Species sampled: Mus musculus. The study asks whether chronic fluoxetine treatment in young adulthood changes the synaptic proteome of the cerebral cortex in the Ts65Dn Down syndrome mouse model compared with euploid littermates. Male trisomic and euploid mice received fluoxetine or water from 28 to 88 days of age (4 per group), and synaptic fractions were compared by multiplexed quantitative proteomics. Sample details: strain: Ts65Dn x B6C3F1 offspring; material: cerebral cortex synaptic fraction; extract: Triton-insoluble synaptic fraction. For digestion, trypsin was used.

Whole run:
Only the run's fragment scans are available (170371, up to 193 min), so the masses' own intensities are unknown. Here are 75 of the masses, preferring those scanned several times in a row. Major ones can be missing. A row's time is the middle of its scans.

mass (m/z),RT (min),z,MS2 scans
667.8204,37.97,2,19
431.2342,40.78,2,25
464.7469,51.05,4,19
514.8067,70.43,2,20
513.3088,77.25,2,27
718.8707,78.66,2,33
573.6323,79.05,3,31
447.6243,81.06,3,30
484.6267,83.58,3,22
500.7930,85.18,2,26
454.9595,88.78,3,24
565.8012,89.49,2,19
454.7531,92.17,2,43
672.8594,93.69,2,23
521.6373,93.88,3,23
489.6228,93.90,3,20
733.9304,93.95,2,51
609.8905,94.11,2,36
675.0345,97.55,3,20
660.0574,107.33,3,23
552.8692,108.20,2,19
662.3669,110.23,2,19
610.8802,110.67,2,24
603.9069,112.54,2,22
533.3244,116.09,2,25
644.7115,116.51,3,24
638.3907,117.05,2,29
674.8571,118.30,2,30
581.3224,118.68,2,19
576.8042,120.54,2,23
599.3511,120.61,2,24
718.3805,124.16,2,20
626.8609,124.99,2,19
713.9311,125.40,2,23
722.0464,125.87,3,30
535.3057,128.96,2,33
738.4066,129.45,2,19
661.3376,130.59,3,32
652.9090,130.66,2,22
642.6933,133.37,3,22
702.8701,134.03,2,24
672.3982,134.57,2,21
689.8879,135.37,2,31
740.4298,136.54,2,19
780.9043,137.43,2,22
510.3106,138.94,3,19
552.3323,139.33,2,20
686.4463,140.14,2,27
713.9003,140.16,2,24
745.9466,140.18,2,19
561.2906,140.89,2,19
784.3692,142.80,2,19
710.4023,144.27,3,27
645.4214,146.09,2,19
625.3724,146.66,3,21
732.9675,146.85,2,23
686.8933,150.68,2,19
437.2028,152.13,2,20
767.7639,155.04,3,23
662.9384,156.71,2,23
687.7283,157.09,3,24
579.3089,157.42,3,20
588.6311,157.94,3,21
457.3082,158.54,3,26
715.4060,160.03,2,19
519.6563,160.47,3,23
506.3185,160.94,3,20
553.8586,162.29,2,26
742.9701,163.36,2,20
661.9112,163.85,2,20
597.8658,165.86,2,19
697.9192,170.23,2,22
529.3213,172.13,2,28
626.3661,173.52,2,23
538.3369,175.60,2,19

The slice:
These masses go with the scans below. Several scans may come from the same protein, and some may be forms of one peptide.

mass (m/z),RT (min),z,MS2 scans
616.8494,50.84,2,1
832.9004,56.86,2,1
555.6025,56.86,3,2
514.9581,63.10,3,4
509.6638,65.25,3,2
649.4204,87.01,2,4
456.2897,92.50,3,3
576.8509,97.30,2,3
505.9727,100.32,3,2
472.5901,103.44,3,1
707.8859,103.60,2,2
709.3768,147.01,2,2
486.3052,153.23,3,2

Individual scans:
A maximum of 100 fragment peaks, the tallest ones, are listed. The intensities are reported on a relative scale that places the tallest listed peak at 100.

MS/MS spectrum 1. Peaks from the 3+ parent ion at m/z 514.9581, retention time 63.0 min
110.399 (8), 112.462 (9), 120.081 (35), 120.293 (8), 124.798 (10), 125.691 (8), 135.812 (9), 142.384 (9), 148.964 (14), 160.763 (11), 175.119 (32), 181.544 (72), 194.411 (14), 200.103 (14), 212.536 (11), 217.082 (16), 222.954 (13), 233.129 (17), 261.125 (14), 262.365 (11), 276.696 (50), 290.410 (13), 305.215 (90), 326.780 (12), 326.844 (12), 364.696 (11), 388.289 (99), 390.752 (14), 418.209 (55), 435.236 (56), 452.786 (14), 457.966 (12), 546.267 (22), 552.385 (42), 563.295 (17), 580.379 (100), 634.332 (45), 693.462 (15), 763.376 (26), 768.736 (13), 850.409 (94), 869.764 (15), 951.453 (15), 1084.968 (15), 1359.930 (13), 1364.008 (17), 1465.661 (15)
Potential peptides:
#1 K(tmtpro)FISEAQPYR [95%]
From: Serine/threonine-protein kinase LMTK3 (Lmtk3, Q5XJV6)
Labelled peaks:
175.119 y1
435.236 y3
563.295 y4
634.332 y5
763.376 y6
850.409 y7
580.379 b2
693.462 b3
390.752 b4++
418.209 y3-NH3
546.267 y4-NH3
552.385 a2
200.103 internal AQ
217.082 internal SE
233.129 internal PY-CO
261.125 internal PY
120.081 F immonium
305.215 intact tag

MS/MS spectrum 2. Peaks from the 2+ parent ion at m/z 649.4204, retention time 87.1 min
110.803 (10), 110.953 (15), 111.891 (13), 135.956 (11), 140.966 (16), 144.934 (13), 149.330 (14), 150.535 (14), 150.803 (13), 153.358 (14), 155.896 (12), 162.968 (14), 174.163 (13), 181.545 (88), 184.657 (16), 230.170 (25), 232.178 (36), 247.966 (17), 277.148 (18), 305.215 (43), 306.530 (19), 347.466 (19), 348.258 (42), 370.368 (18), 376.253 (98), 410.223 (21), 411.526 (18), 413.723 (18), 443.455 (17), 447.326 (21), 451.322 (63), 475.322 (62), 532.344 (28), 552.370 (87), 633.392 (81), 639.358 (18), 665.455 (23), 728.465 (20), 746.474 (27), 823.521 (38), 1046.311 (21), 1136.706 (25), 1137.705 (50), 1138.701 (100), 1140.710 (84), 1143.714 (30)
Potential peptides:
#1 (tmtpro)-AVGTITK(tmtpro) [99%]
From: GTP-binding protein 1 (Gtpbp1, O08582)
Labelled peaks:
451.322 y1
552.370 y2
665.455 y3
823.521 y5
376.253 b1
475.322 b2
532.344 b3
633.392 b4
746.474 b5
728.465 b5-H2O
348.258 a1
447.326 a2
305.215 intact tag

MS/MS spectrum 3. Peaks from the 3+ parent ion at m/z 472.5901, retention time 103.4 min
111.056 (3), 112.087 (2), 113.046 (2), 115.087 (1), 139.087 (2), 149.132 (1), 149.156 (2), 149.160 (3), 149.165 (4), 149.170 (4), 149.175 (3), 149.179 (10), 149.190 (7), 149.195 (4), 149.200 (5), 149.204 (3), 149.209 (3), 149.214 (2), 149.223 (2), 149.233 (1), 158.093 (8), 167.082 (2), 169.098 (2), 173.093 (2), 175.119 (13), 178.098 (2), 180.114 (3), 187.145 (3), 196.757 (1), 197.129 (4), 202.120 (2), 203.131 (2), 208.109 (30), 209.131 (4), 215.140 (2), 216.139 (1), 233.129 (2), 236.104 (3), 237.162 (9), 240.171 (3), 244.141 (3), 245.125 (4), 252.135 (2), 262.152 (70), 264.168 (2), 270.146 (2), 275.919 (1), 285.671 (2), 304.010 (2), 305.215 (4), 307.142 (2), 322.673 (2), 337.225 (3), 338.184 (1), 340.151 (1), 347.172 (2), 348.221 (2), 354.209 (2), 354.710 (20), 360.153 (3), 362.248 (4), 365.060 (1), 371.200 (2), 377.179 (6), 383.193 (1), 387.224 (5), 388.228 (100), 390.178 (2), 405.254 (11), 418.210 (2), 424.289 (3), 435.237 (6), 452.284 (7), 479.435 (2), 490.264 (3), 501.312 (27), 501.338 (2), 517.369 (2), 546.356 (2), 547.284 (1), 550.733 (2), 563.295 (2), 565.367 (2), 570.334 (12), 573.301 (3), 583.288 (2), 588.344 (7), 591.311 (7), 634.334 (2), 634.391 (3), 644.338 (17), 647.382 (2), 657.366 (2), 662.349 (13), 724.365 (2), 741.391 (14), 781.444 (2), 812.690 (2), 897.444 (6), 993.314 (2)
Potential peptides:
#1 (tmtpro)-FISEAQPYR isolated at M+1 [85%]
#2 none of these [15%]
From: Serine/threonine-protein kinase LMTK3 (Lmtk3, Q5XJV6)
Labelled peaks:
175.119 y1
338.184 y2
435.237 y3
563.295 y4
634.334 y5
452.284 b1
565.367 b2
781.444 b4
158.093 y1-NH3
418.210 y3-NH3
634.391 b3-H2O
424.289 a1
112.087 R-NH3 immonium
305.215 intact tag

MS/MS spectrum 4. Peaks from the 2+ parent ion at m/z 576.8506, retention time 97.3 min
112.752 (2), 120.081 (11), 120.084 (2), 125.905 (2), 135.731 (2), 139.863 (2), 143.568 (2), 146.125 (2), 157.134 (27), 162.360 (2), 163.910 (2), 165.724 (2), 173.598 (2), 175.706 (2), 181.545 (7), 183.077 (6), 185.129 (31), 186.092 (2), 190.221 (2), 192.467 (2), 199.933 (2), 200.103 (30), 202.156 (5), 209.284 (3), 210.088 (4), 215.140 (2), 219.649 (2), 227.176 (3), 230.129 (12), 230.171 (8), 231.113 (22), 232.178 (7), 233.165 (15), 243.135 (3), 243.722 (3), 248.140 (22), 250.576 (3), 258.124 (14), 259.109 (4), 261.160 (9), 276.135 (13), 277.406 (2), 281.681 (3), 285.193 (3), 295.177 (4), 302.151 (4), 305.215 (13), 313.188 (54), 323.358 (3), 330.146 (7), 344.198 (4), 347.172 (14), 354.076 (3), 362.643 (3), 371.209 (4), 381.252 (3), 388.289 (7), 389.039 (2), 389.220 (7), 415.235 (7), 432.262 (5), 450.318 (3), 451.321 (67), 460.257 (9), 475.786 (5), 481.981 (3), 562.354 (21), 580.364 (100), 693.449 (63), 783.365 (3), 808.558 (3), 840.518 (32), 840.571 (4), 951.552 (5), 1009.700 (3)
Potential peptides:
#1 LAQFIEK(tmtpro) [95%]
From: Pterin-4-alpha-carbinolamine dehydratase 2 (Pcbd2, Q9CZL5)
Labelled peaks:
451.321 y1
580.364 y2
693.449 y3
840.518 y4
185.129 b2
313.188 b3
460.257 b4
562.354 y2-H2O
951.552 y5-NH3
475.786 y5-H2O++
295.177 b3-H2O
157.134 a2
285.193 a3
432.262 a4
200.103 internal AQ
215.140 internal IE-CO
233.165 internal FI-CO
243.135 internal IE
248.140 internal QF-CO
261.160 internal FI
276.135 internal QF
347.172 internal AQF
389.220 internal QFI
120.081 F immonium
305.215 intact tag

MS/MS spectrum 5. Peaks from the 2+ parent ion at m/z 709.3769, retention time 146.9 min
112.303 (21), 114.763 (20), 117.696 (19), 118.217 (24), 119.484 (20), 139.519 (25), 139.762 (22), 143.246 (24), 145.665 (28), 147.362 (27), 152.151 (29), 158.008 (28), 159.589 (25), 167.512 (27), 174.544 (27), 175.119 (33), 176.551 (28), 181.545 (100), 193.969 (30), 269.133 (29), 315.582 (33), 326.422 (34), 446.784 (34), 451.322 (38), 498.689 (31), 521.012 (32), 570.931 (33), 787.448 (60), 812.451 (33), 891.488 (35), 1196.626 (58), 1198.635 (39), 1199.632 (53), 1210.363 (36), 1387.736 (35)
Potential peptides:
#1 (tmtpro)-DNPRASSPNR [50%]
#2 none of these [50%]
From: TRIO and F-actin-binding protein (Triobp, Q99KW3), if the peptide is right
Labelled peaks:
175.119 y1
787.448 b4

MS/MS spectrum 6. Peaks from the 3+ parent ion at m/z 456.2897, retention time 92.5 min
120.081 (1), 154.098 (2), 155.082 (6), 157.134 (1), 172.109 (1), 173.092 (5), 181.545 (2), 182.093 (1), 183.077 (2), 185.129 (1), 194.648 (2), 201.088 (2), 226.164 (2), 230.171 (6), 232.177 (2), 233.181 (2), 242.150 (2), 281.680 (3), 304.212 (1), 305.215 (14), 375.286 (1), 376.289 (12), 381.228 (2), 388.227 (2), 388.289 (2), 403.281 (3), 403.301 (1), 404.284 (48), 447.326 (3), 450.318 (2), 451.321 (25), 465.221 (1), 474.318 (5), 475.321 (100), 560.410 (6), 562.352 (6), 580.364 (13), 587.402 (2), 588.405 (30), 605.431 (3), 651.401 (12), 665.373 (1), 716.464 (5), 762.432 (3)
Potential peptides:
#1 (tmtpro)-VALQAEK(tmtpro) [98%]
From: Pterin-4-alpha-carbinolamine dehydratase 2 (Pcbd2, Q9CZL5) (or a close relative)
Labelled peaks:
451.321 y1
226.164 y1++
580.364 y2
651.401 y3
404.284 b1
475.321 b2
588.405 b3
716.464 b4
562.352 y2-H2O
281.680 y2-H2O++
762.432 y4-NH3
381.228 y4-H2O++
376.289 a1
447.326 a2
560.410 a3
157.134 internal AL-CO
173.092 internal AE-CO
183.077 internal AE-H2O
185.129 internal AL
201.088 internal AE
242.150 internal LQ
305.215 intact tag

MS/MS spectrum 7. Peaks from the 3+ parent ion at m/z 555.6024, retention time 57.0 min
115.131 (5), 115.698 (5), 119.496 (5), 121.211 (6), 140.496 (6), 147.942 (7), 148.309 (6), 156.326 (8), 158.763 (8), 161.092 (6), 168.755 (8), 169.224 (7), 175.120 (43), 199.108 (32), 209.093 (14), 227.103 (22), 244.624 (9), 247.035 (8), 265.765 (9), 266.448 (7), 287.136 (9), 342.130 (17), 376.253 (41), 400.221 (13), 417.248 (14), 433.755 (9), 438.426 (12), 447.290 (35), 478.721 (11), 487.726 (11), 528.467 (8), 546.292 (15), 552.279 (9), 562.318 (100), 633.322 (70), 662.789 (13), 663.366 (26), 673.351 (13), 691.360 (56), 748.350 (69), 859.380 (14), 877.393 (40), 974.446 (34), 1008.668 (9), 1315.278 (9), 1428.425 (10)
Potential peptides:
#1 (tmtpro)-AADEPEDSELER [99%]
From: Serine/threonine-protein kinase LMTK3 (Lmtk3, Q5XJV6)
Labelled peaks:
175.120 y1
417.248 y3
546.292 y4
633.322 y5
748.350 y6
877.393 y7
974.446 y8
487.726 y8++
376.253 b1
447.290 b2
562.318 b3
691.360 b4
287.136 y2-NH3
400.221 y3-NH3
859.380 y7-H2O
478.721 y8-H2O++
673.351 b4-H2O
663.366 a4
199.108 internal EP-CO
209.093 internal EP-H2O
227.103 internal EP
342.130 internal DEP

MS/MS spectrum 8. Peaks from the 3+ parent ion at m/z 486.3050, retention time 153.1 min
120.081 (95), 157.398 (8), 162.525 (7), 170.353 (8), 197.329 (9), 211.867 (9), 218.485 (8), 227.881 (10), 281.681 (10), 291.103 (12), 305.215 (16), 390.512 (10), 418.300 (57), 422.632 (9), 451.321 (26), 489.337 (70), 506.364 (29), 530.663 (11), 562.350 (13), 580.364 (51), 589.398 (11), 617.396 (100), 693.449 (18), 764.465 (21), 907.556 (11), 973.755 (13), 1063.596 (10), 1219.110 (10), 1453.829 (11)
Compared with scan 4, this peptide measures about 304.21 Da heavier. The peaks in common include that scan's y1, y2 and y3. Moved by the same mass: that scan's b2 to 489.337, b3 to 617.396, b4 to 764.465.
Potential peptides:
#1 (tmtpro)-LAQFIEK(tmtpro) [99%]
From: Pterin-4-alpha-carbinolamine dehydratase 2 (Pcbd2, Q9CZL5)
Labelled peaks:
451.321 y1
580.364 y2
693.449 y3
418.300 b1
489.337 b2
617.396 b3
764.465 b4
562.350 y2-H2O
281.681 y2-H2O++
589.398 a3
120.081 F immonium
305.215 intact tag

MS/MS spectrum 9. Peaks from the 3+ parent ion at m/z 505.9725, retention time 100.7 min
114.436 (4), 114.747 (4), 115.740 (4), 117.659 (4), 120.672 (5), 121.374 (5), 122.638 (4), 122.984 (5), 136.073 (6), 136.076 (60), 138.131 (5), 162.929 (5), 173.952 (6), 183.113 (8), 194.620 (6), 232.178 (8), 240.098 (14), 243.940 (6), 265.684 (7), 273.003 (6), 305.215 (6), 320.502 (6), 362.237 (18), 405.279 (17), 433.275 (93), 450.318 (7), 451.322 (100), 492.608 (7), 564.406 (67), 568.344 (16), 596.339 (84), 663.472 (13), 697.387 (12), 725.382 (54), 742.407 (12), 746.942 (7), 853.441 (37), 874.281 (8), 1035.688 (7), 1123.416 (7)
Potential peptides:
#1 (tmtpro)-GAYEQVIK(tmtpro) [99%]
From: Calcium-transporting ATPase type 2C member 1 (Atp2c1, Q80XR2)
Labelled peaks:
451.322 y1
564.406 y2
663.472 y3
362.237 b1
433.275 b2
596.339 b3
725.382 b4
853.441 b5
405.279 a2
568.344 a3
697.387 a4
136.076 Y immonium
305.215 intact tag

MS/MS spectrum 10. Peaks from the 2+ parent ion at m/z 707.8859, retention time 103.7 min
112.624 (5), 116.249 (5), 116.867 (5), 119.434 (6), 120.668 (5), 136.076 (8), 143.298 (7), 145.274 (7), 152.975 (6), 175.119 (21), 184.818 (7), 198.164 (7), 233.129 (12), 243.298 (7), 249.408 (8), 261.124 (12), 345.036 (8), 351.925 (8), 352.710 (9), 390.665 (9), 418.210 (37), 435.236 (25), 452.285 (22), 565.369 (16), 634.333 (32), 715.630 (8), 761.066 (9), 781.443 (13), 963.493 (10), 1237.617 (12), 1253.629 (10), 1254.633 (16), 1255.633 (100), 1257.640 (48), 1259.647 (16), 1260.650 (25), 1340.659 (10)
Relative to scan 1, this peptide measures about 128.10 Da lighter. The peaks in common include scan 1's y1, y3 and y5. Moved by the same mass: scan 1's b2 to 452.285 (b1 here), b3 to 565.369 (b2 here).
Potential peptides:
#1 (tmtpro)-FISEAQPYR [99%]
From: Serine/threonine-protein kinase LMTK3 (Lmtk3, Q5XJV6)
Labelled peaks:
175.119 y1
435.236 y3
634.333 y5
963.493 y8
452.285 b1
565.369 b2
781.443 b4
418.210 y3-NH3
136.076 Y immonium

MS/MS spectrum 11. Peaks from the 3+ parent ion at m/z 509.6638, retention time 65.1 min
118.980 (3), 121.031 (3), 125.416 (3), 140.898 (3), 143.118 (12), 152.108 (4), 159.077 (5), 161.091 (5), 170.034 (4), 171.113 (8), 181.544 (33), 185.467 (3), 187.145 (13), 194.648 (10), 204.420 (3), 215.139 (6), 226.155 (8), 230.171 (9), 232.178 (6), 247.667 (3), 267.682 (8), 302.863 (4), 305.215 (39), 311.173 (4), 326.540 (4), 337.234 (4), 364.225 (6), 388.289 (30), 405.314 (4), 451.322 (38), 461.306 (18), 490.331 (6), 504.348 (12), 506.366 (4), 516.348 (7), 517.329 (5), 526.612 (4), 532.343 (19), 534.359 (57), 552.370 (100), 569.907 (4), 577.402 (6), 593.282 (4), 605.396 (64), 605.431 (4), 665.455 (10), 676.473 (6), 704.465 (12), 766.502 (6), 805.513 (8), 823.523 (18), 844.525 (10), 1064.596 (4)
Against scan 2, this peptide measures about 229.14 Da heavier. Shared peaks include scan 2's y1, y2, y3 and y5. Shifted by that mass: scan 2's b1 to 605.396 (b3 here), b2 to 704.465 (b4 here).
Potential peptides:
#1 TK(tmtpro)AVGTITK(tmtpro) [99%]
From: GTP-binding protein 1 (Gtpbp1, O08582)
Labelled peaks:
451.322 y1
552.370 y2
665.455 y3
766.502 y4
823.523 y5
534.359 b2
267.682 b2++
605.396 b3
704.465 b4
805.513 y5-H2O
516.348 b2-H2O
517.329 b2-NH3
844.525 b6-H2O
506.366 a2
577.402 a3
676.473 a4
143.118 internal AV-CO
159.077 internal GT
171.113 internal AV
187.145 internal TI-CO
215.139 internal TI
504.348 internal K(tmtpro)A
305.215 intact tag

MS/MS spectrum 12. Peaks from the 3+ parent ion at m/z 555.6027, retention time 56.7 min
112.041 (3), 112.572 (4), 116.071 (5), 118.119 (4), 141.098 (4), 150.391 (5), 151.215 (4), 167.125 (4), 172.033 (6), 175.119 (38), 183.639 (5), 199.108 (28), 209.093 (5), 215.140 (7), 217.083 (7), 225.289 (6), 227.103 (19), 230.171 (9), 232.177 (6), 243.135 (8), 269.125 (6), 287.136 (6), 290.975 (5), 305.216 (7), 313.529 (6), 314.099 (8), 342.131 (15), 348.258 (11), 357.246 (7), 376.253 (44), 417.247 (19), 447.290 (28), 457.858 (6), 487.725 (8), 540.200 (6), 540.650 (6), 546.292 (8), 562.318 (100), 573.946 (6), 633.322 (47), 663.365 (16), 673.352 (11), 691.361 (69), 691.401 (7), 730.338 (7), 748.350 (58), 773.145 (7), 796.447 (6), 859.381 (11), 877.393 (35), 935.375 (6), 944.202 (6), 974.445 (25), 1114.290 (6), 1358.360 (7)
Same precursor as scan 7 and at about the same time. The peaks in common include that scan's y1, y3, y4, y5, y6, y7, y8 and y8++.
Potential peptides:
#1 (tmtpro)-AADEPEDSELER [99%]
From: Serine/threonine-protein kinase LMTK3 (Lmtk3, Q5XJV6)
Labelled peaks:
175.119 y1
417.247 y3
546.292 y4
633.322 y5
748.350 y6
877.393 y7
974.445 y8
487.725 y8++
376.253 b1
447.290 b2
562.318 b3
691.361 b4
287.136 y2-NH3
730.338 y6-H2O
859.381 y7-H2O
673.352 b4-H2O
348.258 a1
663.365 a4
199.108 internal EP-CO
209.093 internal EP-H2O
215.140 internal EL-CO
217.083 internal SE
227.103 internal EP
243.135 internal EL
342.131 internal DEP
305.216 intact tag

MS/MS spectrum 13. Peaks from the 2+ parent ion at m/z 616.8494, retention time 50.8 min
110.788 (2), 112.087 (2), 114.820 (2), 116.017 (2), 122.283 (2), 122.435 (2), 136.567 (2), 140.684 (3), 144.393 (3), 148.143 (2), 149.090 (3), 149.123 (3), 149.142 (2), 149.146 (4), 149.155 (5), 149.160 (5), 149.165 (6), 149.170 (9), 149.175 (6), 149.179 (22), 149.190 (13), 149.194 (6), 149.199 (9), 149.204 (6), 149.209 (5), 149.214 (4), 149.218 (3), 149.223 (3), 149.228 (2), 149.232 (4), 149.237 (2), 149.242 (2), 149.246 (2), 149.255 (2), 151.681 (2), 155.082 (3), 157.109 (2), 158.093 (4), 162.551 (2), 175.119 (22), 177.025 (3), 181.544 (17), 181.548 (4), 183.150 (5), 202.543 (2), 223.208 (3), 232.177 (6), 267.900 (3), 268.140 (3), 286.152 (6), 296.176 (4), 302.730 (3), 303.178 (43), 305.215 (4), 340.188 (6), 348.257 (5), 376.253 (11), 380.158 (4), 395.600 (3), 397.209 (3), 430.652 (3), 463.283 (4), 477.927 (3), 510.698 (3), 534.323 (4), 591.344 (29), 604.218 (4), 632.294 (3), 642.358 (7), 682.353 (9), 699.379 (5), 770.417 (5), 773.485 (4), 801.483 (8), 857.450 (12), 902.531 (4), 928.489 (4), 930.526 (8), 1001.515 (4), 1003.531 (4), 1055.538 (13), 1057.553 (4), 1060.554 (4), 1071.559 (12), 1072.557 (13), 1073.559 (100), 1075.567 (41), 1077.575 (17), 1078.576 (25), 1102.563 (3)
Potential peptides:
#1 (tmtpro)-ASAGPLEQR [99%]
From: Serine/threonine-protein kinase LMTK3 (Lmtk3, Q5XJV6)
Labelled peaks:
175.119 y1
303.178 y2
642.358 y5
699.379 y6
770.417 y7
857.450 y8
376.253 b1
463.283 b2
534.323 b3
591.344 b4
801.483 b6
930.526 b7
157.109 y1-H2O
158.093 y1-NH3
286.152 y2-NH3
682.353 y6-NH3
348.257 a1
773.485 a6
902.531 a7
340.188 internal PLE
397.209 internal GPLE
112.087 R-NH3 immonium
305.215 intact tag

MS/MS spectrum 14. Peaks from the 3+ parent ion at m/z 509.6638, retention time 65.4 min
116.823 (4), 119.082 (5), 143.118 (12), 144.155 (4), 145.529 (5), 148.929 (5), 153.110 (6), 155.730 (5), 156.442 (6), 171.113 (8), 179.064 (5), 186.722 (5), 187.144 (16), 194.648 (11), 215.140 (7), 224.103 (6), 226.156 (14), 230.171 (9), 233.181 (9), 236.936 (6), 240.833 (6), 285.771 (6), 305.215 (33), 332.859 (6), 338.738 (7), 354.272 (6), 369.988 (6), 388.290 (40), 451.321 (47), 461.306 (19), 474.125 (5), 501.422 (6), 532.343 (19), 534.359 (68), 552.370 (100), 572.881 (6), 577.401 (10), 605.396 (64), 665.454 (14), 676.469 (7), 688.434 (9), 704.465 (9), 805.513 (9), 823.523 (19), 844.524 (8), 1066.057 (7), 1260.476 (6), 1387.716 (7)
Same precursor as scan 11 and at about the same time. Shared peaks include scan 11's b2, b3, b4, y1, y2, y3 and y5.
Potential peptides:
#1 TK(tmtpro)AVGTITK(tmtpro) [99%]
From: GTP-binding protein 1 (Gtpbp1, O08582)
Labelled peaks:
451.321 y1
552.370 y2
665.454 y3
823.523 y5
534.359 b2
605.396 b3
704.465 b4
805.513 y5-H2O
844.524 b6-H2O
577.401 a3
676.469 a4
143.118 internal AV-CO
171.113 internal AV
187.144 internal TI-CO
215.140 internal TI
305.215 intact tag

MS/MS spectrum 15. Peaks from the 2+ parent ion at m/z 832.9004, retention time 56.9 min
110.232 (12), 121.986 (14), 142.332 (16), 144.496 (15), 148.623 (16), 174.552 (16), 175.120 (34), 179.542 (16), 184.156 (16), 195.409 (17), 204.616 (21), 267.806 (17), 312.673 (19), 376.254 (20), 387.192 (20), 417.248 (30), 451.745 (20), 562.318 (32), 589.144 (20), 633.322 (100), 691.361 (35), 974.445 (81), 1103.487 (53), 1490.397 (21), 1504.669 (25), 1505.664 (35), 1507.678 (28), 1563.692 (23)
The same neutral mass as scan 12, in a different charge state and at about the same time. Shared peaks include scan 12's b1, b3, b4, y1, y3, y5 and y8.
Potential peptides:
#1 (tmtpro)-AADEPEDSELER [99%]
From: Serine/threonine-protein kinase LMTK3 (Lmtk3, Q5XJV6)
Labelled peaks:
175.120 y1
417.248 y3
633.322 y5
974.445 y8
1103.487 y9
376.254 b1
562.318 b3
691.361 b4

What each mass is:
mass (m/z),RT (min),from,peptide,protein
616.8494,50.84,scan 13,(tmtpro)-ASAGPLEQR,Lmtk3
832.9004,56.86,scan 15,(tmtpro)-AADEPEDSELER,Lmtk3
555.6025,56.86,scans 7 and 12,(tmtpro)-AADEPEDSELER,Lmtk3
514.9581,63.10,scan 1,K(tmtpro)FISEAQPYR,Lmtk3
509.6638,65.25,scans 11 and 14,TK(tmtpro)AVGTITK(tmtpro),Gtpbp1
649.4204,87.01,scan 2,(tmtpro)-AVGTITK(tmtpro),Gtpbp1
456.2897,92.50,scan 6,(tmtpro)-VALQAEK(tmtpro),Pcbd2 (or a close relative)
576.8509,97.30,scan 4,LAQFIEK(tmtpro),Pcbd2
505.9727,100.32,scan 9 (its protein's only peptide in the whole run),(tmtpro)-GAYEQVIK(tmtpro),Atp2c1 (rests on one peptide)
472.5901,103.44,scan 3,(tmtpro)-FISEAQPYR isolated at M+1,Lmtk3
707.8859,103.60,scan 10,(tmtpro)-FISEAQPYR,Lmtk3
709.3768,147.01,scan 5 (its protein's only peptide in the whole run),(tmtpro)-DNPRASSPNR (uncertain),"Triobp, if the peptide is right (rests on one peptide)"
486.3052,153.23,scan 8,(tmtpro)-LAQFIEK(tmtpro),Pcbd2

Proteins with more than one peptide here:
- Scans 1, 3, 7, 10, 12, 13 and 15: 4 peptides of Serine/threonine-protein kinase LMTK3 (Lmtk3, Q5XJV6). These scans cover residues 168-186 and 1299-1310 of its 1424 residues.
- Scans 2, 11 and 14: 2 peptides of GTP-binding protein 1 (Gtpbp1, O08582). These scans cover residues 564-572 of its 668 residues.
- Scans 4, 6 and 8: 2 peptides of Pterin-4-alpha-carbinolamine dehydratase 2 (Pcbd2, Q9CZL5). These scans cover residues 86-92 and 125-131 of its 136 residues. 1 of the peptides could also come from a close relative.